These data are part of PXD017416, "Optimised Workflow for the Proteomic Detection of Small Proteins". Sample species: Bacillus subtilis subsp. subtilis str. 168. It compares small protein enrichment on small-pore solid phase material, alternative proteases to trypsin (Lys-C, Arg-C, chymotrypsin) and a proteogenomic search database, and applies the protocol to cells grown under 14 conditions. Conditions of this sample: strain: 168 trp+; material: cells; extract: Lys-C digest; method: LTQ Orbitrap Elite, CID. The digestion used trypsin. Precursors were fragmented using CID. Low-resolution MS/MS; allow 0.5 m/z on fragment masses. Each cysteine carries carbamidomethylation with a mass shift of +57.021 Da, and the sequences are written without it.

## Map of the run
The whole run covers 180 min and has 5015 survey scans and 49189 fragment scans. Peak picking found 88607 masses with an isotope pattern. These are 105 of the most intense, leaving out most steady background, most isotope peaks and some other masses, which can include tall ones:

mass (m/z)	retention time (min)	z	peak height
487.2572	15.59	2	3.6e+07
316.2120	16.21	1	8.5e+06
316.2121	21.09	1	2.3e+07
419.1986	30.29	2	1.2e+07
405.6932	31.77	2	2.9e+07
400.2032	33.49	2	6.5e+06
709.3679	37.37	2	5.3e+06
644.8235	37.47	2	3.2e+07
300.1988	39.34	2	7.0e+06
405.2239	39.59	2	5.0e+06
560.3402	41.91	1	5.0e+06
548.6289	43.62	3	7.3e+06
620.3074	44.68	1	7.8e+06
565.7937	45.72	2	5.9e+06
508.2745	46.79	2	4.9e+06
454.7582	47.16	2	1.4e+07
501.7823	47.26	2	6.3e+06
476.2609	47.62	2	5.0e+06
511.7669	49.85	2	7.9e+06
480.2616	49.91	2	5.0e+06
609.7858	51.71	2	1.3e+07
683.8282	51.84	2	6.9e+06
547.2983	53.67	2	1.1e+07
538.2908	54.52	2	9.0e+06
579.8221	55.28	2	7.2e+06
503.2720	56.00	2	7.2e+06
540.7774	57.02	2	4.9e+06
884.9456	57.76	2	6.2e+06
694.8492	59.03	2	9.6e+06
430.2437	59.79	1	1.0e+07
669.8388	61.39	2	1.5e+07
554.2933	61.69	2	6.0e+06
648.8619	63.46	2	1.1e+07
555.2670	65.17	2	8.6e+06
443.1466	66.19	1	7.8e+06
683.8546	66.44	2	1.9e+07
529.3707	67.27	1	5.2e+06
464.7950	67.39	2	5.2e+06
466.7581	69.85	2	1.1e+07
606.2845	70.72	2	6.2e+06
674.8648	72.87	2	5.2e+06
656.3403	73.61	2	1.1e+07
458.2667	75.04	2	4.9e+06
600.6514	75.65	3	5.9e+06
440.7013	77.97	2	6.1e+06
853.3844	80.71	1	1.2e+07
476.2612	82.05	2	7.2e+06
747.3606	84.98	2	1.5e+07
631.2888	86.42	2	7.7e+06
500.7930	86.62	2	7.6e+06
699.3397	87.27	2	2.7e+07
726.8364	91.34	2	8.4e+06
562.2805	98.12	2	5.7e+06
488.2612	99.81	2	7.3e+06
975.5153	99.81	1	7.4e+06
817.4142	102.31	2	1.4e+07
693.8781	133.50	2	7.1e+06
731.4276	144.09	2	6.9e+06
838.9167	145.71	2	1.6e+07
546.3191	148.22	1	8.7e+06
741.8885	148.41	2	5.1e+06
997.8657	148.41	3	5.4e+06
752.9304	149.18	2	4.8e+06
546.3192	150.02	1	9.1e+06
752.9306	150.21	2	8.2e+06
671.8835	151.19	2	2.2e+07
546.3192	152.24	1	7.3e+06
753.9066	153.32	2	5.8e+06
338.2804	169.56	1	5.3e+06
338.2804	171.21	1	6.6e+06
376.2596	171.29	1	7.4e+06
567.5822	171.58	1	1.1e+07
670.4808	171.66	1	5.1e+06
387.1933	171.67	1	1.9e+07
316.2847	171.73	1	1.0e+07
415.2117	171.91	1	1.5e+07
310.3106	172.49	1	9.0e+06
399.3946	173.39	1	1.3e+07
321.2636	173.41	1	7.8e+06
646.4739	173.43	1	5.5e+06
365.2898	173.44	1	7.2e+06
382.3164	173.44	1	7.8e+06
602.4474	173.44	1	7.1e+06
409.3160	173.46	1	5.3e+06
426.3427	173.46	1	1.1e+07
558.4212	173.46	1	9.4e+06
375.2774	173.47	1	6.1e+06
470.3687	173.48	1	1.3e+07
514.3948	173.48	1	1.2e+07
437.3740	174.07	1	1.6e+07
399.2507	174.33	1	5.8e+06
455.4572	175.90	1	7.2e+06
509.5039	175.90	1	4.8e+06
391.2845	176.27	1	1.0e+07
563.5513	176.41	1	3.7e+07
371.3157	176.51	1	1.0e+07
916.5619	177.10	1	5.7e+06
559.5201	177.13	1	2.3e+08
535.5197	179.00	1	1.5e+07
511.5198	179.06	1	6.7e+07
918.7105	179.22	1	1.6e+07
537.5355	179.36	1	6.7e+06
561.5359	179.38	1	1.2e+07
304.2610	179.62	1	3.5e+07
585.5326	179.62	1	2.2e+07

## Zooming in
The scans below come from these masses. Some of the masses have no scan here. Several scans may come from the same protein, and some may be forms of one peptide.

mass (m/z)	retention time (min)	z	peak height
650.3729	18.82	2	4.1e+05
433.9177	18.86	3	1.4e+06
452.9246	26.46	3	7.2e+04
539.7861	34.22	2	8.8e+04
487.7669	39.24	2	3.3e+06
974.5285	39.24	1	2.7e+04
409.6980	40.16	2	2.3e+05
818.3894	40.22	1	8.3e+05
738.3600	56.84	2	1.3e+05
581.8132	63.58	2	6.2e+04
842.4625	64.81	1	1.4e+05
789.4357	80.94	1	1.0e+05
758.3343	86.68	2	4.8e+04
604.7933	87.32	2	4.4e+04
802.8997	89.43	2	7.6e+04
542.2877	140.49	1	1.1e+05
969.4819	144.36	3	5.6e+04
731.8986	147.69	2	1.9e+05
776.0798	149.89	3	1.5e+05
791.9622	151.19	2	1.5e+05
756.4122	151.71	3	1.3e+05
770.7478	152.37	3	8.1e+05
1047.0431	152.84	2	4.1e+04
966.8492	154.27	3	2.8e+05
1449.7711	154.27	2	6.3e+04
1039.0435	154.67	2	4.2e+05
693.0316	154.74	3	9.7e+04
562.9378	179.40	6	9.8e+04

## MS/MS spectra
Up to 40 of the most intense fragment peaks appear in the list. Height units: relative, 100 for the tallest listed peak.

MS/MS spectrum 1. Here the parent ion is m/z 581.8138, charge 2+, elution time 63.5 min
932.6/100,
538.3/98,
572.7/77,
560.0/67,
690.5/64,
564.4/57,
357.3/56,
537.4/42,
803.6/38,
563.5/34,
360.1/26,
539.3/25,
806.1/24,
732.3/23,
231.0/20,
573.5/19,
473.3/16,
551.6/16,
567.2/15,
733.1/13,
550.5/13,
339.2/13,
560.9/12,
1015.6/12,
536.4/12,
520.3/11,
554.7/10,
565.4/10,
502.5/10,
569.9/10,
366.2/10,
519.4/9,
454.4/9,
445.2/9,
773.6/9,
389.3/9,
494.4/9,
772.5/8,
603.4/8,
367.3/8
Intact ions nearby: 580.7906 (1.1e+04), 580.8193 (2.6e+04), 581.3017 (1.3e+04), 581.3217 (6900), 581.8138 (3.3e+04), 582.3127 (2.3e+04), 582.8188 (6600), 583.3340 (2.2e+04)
Possible identities:
* TEEISTIIEK (99%)
Source protein: Uncharacterized protein YjjA (yjjA, O34394)
Peaks accounted for: 231.0 b2, 360.1 b3, 389.3 y3, 445.2 a4, 473.3 b4, 502.5 y4, 572.7 parent-H2O^2, 603.4 y5, 690.5 y6, 803.6 y7, 932.6 y8

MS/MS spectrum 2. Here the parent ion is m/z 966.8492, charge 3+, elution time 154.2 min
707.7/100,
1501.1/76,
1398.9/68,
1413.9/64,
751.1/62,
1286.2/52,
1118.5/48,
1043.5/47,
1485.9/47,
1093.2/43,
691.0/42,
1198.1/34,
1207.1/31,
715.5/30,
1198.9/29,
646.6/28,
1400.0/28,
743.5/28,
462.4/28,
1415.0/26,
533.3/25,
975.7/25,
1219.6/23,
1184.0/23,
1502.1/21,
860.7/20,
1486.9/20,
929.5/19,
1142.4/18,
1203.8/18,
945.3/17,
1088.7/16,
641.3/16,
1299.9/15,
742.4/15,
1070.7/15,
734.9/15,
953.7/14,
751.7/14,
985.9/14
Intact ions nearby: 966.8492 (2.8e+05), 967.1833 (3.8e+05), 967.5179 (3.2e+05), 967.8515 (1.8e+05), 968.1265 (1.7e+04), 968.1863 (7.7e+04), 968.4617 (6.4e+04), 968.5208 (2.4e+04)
Possible identities:
* (+43.01)-DGISAEVVDLRTVSPLDIDTIIASVEK (50%)
* something unlisted (50%)
Source protein: Pyruvate dehydrogenase E1 component subunit beta (pdhB, P21882), if the peptide is right
Peaks accounted for: 462.4 y4, 533.3 y5, 646.6 y6, 691.0 b13-H2O^2, 707.7 y13^2, 715.5 b7, 743.5 b14^2, 751.1 y14^2, 860.7 y8, 929.5 b9, 953.7 b18-H2O^2, 975.7 y9, 985.9 y18^2, 1043.5 y19^2, 1070.7 b20^2 or y10-H2O, 1088.7 y10, 1142.4 y21^2, 1184.0 b22^2, 1203.8 y11, 1207.1 y22^2, 1219.6 b23^2, 1299.9 b12 or y12-NH3, 1398.9 b13, 1400.0 b13 13C, 1413.9 y13, 1415.0 y13 13C, 1485.9 b14, 1486.9 b14 13C, 1501.1 y14, 1502.1 y14 13C

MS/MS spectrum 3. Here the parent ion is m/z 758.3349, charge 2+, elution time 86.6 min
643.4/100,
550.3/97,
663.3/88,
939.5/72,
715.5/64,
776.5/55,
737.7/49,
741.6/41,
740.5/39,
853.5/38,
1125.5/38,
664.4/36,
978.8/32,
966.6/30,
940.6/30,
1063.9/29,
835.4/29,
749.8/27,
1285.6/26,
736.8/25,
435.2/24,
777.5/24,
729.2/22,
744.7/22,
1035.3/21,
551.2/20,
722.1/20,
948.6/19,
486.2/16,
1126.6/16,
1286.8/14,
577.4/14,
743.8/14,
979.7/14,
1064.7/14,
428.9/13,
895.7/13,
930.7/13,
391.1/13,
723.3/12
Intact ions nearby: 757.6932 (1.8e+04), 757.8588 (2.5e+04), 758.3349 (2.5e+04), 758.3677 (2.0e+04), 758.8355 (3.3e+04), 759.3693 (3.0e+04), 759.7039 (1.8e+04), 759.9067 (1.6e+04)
Possible identities:
* TECWYIIDCQK (99%)
Source protein: Mannose-6-phosphate isomerase ManA (manA, O31646)
Peaks accounted for: 391.1 b3, 435.2 y3, 550.3 y4, 551.2 y4 13C, 577.4 b4, 643.4 y9^2, 663.3 y5, 664.4 y5 13C, 776.5 y6, 777.5 y6 13C, 835.4 b6-H2O, 853.5 b6, 939.5 y7, 940.6 y7 13C, 948.6 b7-H2O, 966.6 b7, 1125.5 y8, 1126.6 y8 13C, 1285.6 y9, 1286.8 y9 13C

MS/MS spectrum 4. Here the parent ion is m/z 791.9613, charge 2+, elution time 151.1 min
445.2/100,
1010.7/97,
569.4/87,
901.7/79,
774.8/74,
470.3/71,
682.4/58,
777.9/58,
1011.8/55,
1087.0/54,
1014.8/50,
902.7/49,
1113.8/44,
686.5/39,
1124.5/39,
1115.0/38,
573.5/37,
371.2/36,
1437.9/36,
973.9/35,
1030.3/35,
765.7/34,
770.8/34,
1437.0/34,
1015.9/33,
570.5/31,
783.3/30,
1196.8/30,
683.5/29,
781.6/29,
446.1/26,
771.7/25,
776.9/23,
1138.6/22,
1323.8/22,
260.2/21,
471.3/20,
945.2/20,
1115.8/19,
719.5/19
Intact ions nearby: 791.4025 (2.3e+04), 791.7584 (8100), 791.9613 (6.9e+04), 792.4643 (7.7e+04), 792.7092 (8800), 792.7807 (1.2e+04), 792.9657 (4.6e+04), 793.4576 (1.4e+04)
Possible identities:
* (+43.01)-DVIVVLTNLQGQIK (90%)
Source protein: Cytidine deaminase (cdd, P19079)
Peaks accounted for: 260.2 y2, 371.2 b3, 445.2 y4, 446.1 y4 13C, 470.3 b4, 471.3 b4 13C, 569.4 b5, 570.5 b5 13C, 573.5 y5, 682.4 b6, 683.5 b6 13C, 686.5 y6, 783.3 parent-H2O^2, 901.7 y8, 902.7 y8 13C, 1010.7 b9, 1011.8 b9 13C, 1014.8 y9, 1015.9 y9 13C, 1113.8 y10, 1115.0 y10 13C, 1138.6 b10, 1323.8 b12, 1437.0 b13, 1437.9 b13 13C

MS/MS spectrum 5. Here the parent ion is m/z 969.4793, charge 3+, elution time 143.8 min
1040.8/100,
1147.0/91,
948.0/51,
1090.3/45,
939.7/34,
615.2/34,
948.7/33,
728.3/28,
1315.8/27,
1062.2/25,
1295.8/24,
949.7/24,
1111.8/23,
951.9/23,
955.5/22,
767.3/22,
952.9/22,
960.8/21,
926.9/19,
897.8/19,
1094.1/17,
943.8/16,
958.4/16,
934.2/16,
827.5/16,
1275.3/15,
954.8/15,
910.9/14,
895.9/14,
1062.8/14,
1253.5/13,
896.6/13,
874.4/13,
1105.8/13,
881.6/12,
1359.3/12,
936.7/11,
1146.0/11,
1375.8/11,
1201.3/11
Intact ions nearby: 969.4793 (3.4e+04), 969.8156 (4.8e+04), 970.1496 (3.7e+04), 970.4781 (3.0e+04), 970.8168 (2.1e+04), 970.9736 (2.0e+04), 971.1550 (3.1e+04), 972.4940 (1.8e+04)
Possible identities:
* (+43.01)-NDENVLVFGEDVGVNGGVFRATEGLQK (35%)
* something unlisted (65%)
Source protein: Pyruvate dehydrogenase E1 component subunit beta (pdhB, P21882), if the peptide is right
Peaks accounted for: 615.2 b5, 728.3 b6, 767.3 y15^2, 827.5 b7, 874.4 y17^2, 1040.8 y20^2, 1090.3 y21^2, 1147.0 y22^2, 1253.5 y24^2

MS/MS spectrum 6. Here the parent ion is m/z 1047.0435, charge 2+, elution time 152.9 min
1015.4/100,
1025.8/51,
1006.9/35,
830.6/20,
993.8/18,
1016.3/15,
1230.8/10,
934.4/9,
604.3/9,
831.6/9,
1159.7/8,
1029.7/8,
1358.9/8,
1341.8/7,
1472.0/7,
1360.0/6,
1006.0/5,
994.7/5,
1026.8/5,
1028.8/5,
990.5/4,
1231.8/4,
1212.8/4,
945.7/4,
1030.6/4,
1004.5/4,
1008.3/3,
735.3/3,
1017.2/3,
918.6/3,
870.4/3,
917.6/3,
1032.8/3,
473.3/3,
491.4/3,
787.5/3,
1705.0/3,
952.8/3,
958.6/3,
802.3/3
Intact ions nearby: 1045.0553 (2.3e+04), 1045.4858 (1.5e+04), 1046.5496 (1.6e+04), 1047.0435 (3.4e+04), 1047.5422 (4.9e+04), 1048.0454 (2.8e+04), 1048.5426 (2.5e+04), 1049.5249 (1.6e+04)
Possible identities:
* (+43.01)-AQM(+15.99)TMIQAITDALRTELK (70%)
* (+43.01)-AQMTM(+15.99)IQAITDALRTELK (15%)
* something unlisted (15%)
Source protein: Pyruvate dehydrogenase E1 component subunit beta (pdhB, P21882)
Peaks accounted for, taking the likeliest candidate: 491.4 b4, 604.3 b5-H2O, 735.3 b6, 830.6 y7, 831.6 y7 13C, 934.4 b8, 945.7 y8, 1028.8 y9-H2O, 1159.7 y10, 1212.8 y11-H2O, 1230.8 y11, 1231.8 y11 13C, 1341.8 y12-NH3, 1358.9 y12, 1360.0 y12 13C, 1472.0 y13, 1705.0 b15

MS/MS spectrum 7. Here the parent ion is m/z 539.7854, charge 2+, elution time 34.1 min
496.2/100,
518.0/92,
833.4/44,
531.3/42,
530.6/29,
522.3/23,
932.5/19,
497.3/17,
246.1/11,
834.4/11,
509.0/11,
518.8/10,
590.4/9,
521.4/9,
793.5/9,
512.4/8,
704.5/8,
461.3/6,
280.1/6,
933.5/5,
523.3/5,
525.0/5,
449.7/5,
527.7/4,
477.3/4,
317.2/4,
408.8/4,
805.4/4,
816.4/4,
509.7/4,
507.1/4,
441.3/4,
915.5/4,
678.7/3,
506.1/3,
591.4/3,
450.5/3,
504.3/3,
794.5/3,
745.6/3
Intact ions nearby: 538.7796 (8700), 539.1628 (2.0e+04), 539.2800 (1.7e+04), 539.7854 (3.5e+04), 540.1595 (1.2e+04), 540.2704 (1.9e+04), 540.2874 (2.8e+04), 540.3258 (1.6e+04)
Possible identities:
* (+43.01)-GRGYINEVK (65%)
* something unlisted (35%)
Source protein: Uncharacterized protein YjjA (yjjA, O34394), if the peptide is right
Peaks accounted for: 246.1 y2, 477.3 b4, 590.4 b5, 591.4 b5 13C, 704.5 b6, 816.4 b7-NH3, 833.4 b7, 834.4 b7 13C, 915.5 b8-NH3, 932.5 b8, 933.5 b8 13C

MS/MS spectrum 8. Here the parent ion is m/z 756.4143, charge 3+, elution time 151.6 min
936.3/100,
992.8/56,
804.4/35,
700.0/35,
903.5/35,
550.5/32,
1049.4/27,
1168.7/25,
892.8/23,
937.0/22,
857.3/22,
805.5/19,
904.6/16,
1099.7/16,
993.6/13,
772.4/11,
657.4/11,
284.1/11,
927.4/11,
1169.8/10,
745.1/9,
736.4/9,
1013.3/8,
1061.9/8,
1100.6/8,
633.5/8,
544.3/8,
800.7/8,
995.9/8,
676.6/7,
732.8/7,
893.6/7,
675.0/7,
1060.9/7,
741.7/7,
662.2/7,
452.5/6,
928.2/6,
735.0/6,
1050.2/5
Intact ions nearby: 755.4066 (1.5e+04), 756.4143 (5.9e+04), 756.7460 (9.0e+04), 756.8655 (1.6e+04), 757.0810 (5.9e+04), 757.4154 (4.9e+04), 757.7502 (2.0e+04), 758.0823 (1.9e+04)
Possible identities:
* GLLISAIRDNDPVVFLEHMK (99%)
Source protein: Pyruvate dehydrogenase E1 component subunit beta (pdhB, P21882)
Peaks accounted for: 284.1 b3, 452.5 y7^2, 544.3 y4, 550.5 y9^2, 633.5 b12^2, 657.4 y5, 662.2 y17^3, 700.0 y18^3, 732.8 b14^2, 800.7 y13^2, 804.4 y6, 805.5 y6 13C, 857.3 y14^2, 892.8 y15^2, 903.5 y7, 904.6 y7 13C, 936.3 y16^2, 992.8 y17^2, 995.9 b18^2, 1049.4 y18^2, 1099.7 y9, 1100.6 y9 13C, 1168.7 b11, 1169.8 b11 13C

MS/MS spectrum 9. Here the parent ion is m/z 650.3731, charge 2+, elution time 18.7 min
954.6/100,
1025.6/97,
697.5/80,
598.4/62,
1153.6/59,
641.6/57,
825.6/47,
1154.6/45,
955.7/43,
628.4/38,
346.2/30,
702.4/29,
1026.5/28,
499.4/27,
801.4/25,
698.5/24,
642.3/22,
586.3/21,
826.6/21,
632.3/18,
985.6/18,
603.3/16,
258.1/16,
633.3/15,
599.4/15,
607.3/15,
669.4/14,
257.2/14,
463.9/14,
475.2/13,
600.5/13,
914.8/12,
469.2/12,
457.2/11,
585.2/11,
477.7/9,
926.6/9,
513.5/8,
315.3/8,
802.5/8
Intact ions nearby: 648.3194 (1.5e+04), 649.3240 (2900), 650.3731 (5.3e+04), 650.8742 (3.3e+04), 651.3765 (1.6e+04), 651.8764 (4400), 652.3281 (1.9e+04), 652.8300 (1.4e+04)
Possible identities:
* TGRAIVVQEAQK (99%)
Source protein: Pyruvate dehydrogenase E1 component subunit beta (pdhB, P21882)
Peaks accounted for: 257.2 y2-H2O, 258.1 y2-NH3, 315.3 b3, 346.2 y3, 457.2 y4-H2O, 475.2 y4, 499.4 b5, 513.5 b10^2, 586.3 y5-NH3, 598.4 b6, 599.4 b6 13C, 603.3 y5, 641.6 parent-H2O^2, 697.5 b7, 698.5 b7 13C, 702.4 y6, 801.4 y7, 802.5 y7 13C, 825.6 b8, 826.6 b8 13C, 926.6 a9, 954.6 b9, 955.7 b9 13C, 985.6 y9, 1025.6 b10, 1026.5 b10 13C, 1153.6 b11, 1154.6 b11 13C

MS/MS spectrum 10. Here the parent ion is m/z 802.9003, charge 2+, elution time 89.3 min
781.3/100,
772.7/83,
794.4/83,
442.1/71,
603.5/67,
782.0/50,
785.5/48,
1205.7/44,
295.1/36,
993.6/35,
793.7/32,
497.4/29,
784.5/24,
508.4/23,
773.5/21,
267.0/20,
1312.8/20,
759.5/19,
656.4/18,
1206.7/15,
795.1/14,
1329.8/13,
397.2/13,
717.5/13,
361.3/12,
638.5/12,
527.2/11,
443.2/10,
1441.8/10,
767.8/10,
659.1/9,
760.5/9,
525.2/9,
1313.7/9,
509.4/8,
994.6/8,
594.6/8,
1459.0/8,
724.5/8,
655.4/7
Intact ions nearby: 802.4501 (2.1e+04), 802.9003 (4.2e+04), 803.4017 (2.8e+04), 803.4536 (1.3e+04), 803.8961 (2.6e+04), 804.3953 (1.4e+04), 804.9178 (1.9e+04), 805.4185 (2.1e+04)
Possible identities:
* (+43.01)-QVEPDLRTFAEEK (85%)
* something unlisted (15%)
Source protein: Uncharacterized protein YjjA (yjjA, O34394)
Peaks accounted for: 497.4 b4 or y8^2, 594.6 y10-H2O^2 or b5-H2O, 603.5 y10^2, 659.1 y11-H2O^2, 717.5 y12^2, 724.5 y6, 793.7 parent-H2O^2, 993.6 y8, 994.6 y8 13C, 1205.7 y10, 1206.7 y10 13C, 1312.8 b11-NH3, 1313.7 b11-NH3 13C, 1329.8 b11, 1441.8 b12-NH3, 1459.0 b12

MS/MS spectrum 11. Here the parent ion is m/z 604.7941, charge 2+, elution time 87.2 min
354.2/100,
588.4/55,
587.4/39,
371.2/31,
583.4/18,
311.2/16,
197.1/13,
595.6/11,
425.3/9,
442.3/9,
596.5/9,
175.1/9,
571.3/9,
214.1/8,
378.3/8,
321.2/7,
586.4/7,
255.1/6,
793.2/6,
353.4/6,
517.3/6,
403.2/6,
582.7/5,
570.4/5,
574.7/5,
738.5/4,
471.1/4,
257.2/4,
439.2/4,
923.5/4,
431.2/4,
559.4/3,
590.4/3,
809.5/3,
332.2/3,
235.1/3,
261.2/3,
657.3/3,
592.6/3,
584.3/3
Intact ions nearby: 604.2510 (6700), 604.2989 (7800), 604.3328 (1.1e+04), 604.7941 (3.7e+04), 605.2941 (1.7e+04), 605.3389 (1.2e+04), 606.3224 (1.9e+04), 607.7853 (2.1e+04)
Possible identities:
* (+43.01)-LENADALYEK (40%)
* something unlisted (60%)
Source protein: Uncharacterized protein YqeH (yqeH, P54453), if the peptide is right
Peaks accounted for: 439.2 y3, 471.1 b4, 586.4 b5, 595.6 parent-H2O^2, 657.3 b6, 738.5 y6, 809.5 y7, 923.5 y8

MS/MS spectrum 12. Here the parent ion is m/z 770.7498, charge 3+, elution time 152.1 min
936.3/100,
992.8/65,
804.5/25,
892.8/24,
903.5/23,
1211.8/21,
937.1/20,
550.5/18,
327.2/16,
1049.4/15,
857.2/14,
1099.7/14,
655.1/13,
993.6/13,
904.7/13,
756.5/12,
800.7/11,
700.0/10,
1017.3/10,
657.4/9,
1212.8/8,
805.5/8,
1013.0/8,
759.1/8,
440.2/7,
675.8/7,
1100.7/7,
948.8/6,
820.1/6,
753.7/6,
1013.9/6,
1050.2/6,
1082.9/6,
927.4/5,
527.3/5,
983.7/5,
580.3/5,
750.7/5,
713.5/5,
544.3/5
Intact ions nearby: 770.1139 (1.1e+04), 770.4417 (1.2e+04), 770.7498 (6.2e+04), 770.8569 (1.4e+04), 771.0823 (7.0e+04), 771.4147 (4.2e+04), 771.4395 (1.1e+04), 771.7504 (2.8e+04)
Against scan 8, the neutral mass is about 43.01 Da heavier. Shared peaks include scan 8's y9^2, y13^2, y14^2, y15^2, y16^2, y17^2, y18^2 and y18^3. Moved by the same mass, divided by the ion's charge: that scan's b3 to 327.2, b11 to 1211.8, b12^2 to 655.1, b18^2 to 1017.3.
Possible identities:
* (+43.01)-GLLISAIRDNDPVVFLEHMK (85%)
* something unlisted (15%)
Source protein: Pyruvate dehydrogenase E1 component subunit beta (pdhB, P21882)
Peaks accounted for: 327.2 b3, 544.3 y4, 550.5 y9^2, 655.1 b12^2, 657.4 y5, 700.0 y18^3, 713.5 y12-H2O^2, 800.7 y13^2, 804.5 y6, 805.5 y6 13C, 857.2 y14^2, 892.8 y15^2, 903.5 y7, 904.7 y7 13C, 936.3 y16^2, 948.8 b17^2, 983.7 y17-H2O^2, 992.8 y17^2, 1017.3 b18^2, 1049.4 y18^2, 1082.9 b19^2, 1099.7 y9, 1100.7 y9 13C, 1211.8 b11, 1212.8 b11 13C

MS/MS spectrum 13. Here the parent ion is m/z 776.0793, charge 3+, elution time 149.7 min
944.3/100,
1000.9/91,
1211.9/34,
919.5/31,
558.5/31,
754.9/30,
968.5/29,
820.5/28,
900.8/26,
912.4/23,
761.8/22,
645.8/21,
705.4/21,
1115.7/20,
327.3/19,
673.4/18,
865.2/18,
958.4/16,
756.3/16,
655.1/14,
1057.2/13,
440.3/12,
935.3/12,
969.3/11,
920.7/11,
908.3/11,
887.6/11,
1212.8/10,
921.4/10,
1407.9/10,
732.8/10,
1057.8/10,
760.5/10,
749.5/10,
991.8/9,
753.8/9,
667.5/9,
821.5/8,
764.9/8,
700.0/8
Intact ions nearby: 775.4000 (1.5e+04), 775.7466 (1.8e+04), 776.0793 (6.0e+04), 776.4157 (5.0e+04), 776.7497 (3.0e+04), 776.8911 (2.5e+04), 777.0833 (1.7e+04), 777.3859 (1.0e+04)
Against scan 12, this peptide measures about 15.99 Da heavier. Recurring here: that scan's b3, b11 and b12^2. Shifted by that mass, divided by the ion's charge: scan 12's y5 to 673.4, y6 to 820.5, y7 to 919.5, y9 to 1115.7, y9^2 to 558.5.
Possible identities:
* (+43.01)-GLLISAIRDNDPVVFLEHM(+15.99)K (85%)
* something unlisted (15%)
Source protein: Pyruvate dehydrogenase E1 component subunit beta (pdhB, P21882)
Peaks accounted for: 327.3 b3, 440.3 b4, 558.5 y9^2, 655.1 b12^2, 667.5 y17^3, 673.4 y5, 705.4 y18^3, 753.8 b14^2, 820.5 y6, 821.5 y6 13C, 865.2 y14^2, 900.8 y15^2, 919.5 y7, 920.7 y7 13C, 944.3 y16^2, 991.8 y17-H2O^2, 1000.9 y17^2, 1057.2 y18^2, 1115.7 y9, 1211.9 b11, 1212.8 b11 13C, 1407.9 b13

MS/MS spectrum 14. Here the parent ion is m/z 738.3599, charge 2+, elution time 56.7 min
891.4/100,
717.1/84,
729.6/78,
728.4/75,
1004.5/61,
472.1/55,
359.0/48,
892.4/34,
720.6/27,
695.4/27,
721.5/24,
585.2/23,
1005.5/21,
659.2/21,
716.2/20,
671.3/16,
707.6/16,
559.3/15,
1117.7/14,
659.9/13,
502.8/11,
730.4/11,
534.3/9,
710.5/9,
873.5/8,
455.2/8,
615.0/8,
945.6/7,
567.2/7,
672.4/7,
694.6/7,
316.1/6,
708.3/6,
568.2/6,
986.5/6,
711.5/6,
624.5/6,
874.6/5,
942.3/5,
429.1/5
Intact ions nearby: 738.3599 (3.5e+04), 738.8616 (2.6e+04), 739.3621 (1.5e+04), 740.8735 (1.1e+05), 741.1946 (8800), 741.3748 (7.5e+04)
Possible identities:
* (+43.01)-DAEIIYGHNATTK (85%)
* something unlisted (15%)
Source protein: Mannose-6-phosphate isomerase ManA (manA, O31646)
Peaks accounted for: 359.0 b3, 455.2 b4-NH3, 472.1 b4, 502.8 y9^2, 534.3 y5, 559.3 y10^2, 567.2 b5-H2O, 585.2 b5, 659.2 y12^2, 671.3 y6, 672.4 y6 13C, 728.4 y7, 729.6 parent-H2O^2, 873.5 y8-H2O, 874.6 y8-H2O 13C, 891.4 y8, 892.4 y8 13C, 942.3 b8, 986.5 y9-H2O, 1004.5 y9, 1005.5 y9 13C, 1117.7 y10

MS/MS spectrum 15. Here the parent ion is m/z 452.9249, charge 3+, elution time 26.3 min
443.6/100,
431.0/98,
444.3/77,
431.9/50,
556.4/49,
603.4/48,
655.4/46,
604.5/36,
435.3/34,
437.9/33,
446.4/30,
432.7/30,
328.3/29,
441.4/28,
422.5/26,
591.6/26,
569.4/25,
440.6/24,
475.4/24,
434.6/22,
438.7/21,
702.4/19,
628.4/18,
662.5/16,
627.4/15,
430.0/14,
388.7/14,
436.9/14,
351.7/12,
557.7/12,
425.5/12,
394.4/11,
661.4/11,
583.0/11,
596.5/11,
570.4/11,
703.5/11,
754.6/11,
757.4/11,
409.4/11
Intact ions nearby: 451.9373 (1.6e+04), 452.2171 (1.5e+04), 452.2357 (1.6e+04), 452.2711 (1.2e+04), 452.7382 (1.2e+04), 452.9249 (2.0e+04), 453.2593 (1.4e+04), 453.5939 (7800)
Possible identities: unknown

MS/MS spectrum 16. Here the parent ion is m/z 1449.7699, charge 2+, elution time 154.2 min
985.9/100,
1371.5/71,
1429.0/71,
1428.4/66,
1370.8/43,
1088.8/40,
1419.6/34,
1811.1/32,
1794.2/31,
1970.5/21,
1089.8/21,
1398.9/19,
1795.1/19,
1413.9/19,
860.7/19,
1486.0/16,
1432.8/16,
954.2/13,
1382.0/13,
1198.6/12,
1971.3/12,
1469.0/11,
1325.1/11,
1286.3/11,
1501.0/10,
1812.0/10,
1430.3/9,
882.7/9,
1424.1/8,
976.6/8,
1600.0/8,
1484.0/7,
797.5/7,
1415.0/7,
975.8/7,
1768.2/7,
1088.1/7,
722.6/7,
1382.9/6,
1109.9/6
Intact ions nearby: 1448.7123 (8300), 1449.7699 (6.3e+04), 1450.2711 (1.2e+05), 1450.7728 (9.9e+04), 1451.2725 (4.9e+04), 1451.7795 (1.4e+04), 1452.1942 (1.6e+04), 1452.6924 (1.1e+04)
Possible identities:
* (+43.01)-DGISAEVVDLRTVSPLDIDTIIASVEK (30%)
* something unlisted (70%)
Source protein: Pyruvate dehydrogenase E1 component subunit beta (pdhB, P21882), if the peptide is right
Peaks accounted for: 797.5 b8-NH3, 860.7 y8, 975.8 y9, 976.6 y18-H2O^2, 985.9 y18^2, 1088.8 y10, 1089.8 y10 13C, 1370.8 y26^2, 1382.0 b13-NH3, 1382.9 b13-NH3 13C, 1398.9 b13, 1413.9 y13, 1415.0 y13 13C, 1469.0 b14-NH3, 1484.0 y14-NH3, 1486.0 b14, 1501.0 y14, 1600.0 y15, 1794.2 b17-NH3, 1795.1 b17-NH3 13C, 1811.1 b17, 1812.0 b17 13C, 1970.5 y18

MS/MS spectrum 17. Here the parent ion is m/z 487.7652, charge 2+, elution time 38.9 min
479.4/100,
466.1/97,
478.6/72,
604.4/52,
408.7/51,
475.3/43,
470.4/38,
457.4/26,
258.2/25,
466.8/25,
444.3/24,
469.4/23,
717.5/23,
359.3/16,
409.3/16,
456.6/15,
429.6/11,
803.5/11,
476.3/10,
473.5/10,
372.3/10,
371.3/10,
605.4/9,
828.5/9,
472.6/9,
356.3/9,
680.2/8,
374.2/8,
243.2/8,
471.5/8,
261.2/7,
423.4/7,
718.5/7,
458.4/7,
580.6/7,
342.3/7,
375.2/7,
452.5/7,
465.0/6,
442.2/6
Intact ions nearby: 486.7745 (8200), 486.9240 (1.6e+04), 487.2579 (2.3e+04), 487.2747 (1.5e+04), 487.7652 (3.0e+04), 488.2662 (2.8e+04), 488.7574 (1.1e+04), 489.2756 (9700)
Possible identities:
* (+43.01)-DVLETARK (85%)
* something unlisted (15%)
Source protein: Pyruvate dehydrogenase E1 component subunit beta (pdhB, P21882)
Peaks accounted for: 258.2 b2, 356.3 y3-H2O, 359.3 y6^2, 371.3 b3, 374.2 y3, 408.7 y7^2, 475.3 y4, 476.3 y4 13C, 478.6 parent-H2O^2, 604.4 y5, 605.4 y5 13C, 717.5 y6, 718.5 y6 13C, 828.5 b7

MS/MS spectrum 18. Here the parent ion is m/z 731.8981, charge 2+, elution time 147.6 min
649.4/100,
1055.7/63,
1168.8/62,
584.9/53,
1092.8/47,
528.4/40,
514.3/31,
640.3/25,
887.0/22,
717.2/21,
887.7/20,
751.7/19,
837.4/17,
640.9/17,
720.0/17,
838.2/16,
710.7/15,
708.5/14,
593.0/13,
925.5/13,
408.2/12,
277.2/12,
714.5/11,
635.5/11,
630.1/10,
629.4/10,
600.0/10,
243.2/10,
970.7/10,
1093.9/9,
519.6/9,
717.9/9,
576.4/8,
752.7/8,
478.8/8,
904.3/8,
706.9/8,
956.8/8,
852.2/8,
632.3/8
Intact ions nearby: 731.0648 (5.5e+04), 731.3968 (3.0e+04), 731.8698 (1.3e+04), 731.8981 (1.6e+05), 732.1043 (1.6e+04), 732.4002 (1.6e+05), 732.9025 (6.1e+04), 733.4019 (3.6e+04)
Possible identities:
* (+43.01)-DVLETARKVLEF (35%)
* something unlisted (65%)
Source protein: Pyruvate dehydrogenase E1 component subunit beta (pdhB, P21882), if the peptide is right
Peaks accounted for: 277.2 y2-H2O, 408.2 y3, 478.8 b8^2, 528.4 b9^2, 584.9 b10^2, 635.5 y5, 649.4 b11^2, 956.8 b8, 1055.7 b9, 1092.8 y9, 1093.9 y9 13C, 1168.8 b10

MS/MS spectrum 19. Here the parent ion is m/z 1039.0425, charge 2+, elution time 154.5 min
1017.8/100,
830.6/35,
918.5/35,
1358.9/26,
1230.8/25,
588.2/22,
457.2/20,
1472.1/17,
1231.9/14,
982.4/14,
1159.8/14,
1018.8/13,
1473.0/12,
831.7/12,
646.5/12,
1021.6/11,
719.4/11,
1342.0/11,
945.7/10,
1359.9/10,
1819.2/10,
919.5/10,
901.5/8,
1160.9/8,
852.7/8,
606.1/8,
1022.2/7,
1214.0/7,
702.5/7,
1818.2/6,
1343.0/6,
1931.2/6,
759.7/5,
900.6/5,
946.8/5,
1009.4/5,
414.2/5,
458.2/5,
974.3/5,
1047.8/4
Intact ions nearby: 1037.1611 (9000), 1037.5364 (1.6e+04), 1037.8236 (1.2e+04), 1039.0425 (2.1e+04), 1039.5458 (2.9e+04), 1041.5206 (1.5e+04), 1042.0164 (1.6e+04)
Possible identities:
* (+43.01)-AQMTMIQAITDALRTELK (80%)
* something unlisted (20%)
Source protein: Pyruvate dehydrogenase E1 component subunit beta (pdhB, P21882), if the peptide is right
Peaks accounted for: 457.2 b4-H2O, 646.5 y5, 702.5 b6-NH3, 719.4 b6, 759.7 y6, 830.6 y7, 831.7 y7 13C, 852.7 y15^2, 900.6 b8-H2O, 901.5 b8-NH3, 918.5 b8, 919.5 b8 13C, 945.7 y8, 946.8 y8 13C, 982.4 y17^2, 1159.8 y10, 1160.9 y10 13C, 1230.8 y11, 1231.9 y11 13C, 1358.9 y12, 1359.9 y12 13C, 1472.1 y13, 1473.0 y13 13C, 1931.2 b17

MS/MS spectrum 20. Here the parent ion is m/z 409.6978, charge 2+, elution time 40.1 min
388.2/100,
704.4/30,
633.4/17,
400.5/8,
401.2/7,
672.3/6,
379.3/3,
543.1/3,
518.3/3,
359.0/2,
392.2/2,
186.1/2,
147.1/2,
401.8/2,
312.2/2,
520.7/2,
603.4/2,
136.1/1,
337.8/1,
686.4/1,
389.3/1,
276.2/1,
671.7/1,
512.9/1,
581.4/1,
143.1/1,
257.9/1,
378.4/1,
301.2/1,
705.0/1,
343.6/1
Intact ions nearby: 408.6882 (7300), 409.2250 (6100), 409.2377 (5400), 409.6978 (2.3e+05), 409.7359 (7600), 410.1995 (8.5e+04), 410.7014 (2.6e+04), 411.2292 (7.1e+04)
Possible identities:
* (+43.01)-AADELEK (85%)
* something unlisted (15%)
Source protein: Pyruvate dehydrogenase E1 component subunit beta (pdhB, P21882)
Peaks accounted for: 147.1 y1, 186.1 b2, 276.2 y2, 400.5 parent-H2O^2, 518.3 y4, 633.4 y5, 672.3 b6, 704.4 y6

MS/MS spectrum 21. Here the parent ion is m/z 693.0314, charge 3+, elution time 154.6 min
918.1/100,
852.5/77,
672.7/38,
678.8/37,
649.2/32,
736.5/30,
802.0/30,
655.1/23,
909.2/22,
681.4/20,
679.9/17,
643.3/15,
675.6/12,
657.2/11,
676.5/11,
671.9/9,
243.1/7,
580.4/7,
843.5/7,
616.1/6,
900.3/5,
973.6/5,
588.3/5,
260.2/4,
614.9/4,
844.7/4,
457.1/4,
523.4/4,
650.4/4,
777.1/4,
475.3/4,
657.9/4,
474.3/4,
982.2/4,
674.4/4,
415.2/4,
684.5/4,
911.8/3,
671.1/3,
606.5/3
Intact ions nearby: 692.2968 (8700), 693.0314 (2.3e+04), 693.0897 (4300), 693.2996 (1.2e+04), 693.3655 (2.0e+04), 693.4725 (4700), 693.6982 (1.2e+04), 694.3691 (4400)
Possible identities:
* (+43.01)-AQMTMIQAITDALRTELK (85%)
* something unlisted (15%)
Source protein: Pyruvate dehydrogenase E1 component subunit beta (pdhB, P21882)
Peaks accounted for: 260.2 y2, 457.1 b4-H2O, 475.3 b4, 580.4 y10^2, 588.3 b5-H2O, 616.1 y11^2, 649.2 y17-H2O^3, 655.1 y17^3, 736.5 y13^2, 802.0 y14^2, 843.5 y15-H2O^2, 852.5 y15^2, 909.2 y16-H2O^2 or b16^2, 918.1 y16^2, 982.2 y17^2

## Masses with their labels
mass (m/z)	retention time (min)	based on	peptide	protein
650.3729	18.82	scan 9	TGRAIVVQEAQK	pdhB
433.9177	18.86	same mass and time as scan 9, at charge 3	TGRAIVVQEAQK	pdhB
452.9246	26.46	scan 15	no label	-
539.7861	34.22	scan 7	(+43.01)-GRGYINEVK (uncertain)	yjjA, if the peptide is right
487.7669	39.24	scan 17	(+43.01)-DVLETARK	pdhB
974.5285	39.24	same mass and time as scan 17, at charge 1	(+43.01)-DVLETARK	pdhB
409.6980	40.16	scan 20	(+43.01)-AADELEK	pdhB
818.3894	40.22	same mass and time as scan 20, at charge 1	(+43.01)-AADELEK	pdhB
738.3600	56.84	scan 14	(+43.01)-DAEIIYGHNATTK	manA
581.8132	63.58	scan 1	TEEISTIIEK	yjjA
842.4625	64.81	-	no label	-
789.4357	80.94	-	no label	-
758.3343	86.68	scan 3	TECWYIIDCQK	manA
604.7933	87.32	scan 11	(+43.01)-LENADALYEK (only a guess)	yqeH, if the peptide is right
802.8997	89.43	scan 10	(+43.01)-QVEPDLRTFAEEK	yjjA
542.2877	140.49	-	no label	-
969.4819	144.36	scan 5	(+43.01)-NDENVLVFGEDVGVNGGVFRATEGLQK (only a guess)	pdhB, if the peptide is right
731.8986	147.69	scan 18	(+43.01)-DVLETARKVLEF (only a guess)	pdhB, if the peptide is right
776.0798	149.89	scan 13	(+43.01)-GLLISAIRDNDPVVFLEHM(+15.99)K	pdhB
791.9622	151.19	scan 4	(+43.01)-DVIVVLTNLQGQIK	cdd
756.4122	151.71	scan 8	GLLISAIRDNDPVVFLEHMK	pdhB
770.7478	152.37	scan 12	(+43.01)-GLLISAIRDNDPVVFLEHMK	pdhB
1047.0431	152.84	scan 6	(+43.01)-AQM(+15.99)TMIQAITDALRTELK (site uncertain)	pdhB
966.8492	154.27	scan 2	(+43.01)-DGISAEVVDLRTVSPLDIDTIIASVEK (uncertain)	pdhB, if the peptide is right
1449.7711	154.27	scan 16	(+43.01)-DGISAEVVDLRTVSPLDIDTIIASVEK (only a guess)	pdhB, if the peptide is right
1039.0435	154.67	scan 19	(+43.01)-AQMTMIQAITDALRTELK (uncertain)	pdhB, if the peptide is right
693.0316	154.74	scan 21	(+43.01)-AQMTMIQAITDALRTELK	pdhB
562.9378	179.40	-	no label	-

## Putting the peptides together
- Scans 1 and 10: 2 peptides of Uncharacterized protein YjjA (yjjA, O34394). These scans cover residues 18-27 and 47-59 of its 270 residues. Scan 7 may belong here too.
- Scans 3 and 14: 2 peptides of Mannose-6-phosphate isomerase ManA (manA, O31646). These scans cover residues 114-137 of its 315 residues.
- Scans 6, 8, 9, 12, 13, 17, 20 and 21: 5 peptides of Pyruvate dehydrogenase E1 component subunit beta (pdhB, P21882). These scans cover residues 2-19, 156-175, 220-226, 254-265 and 314-321 of its 325 residues. Scans 2, 5, 16, 18 and 19 may belong here too.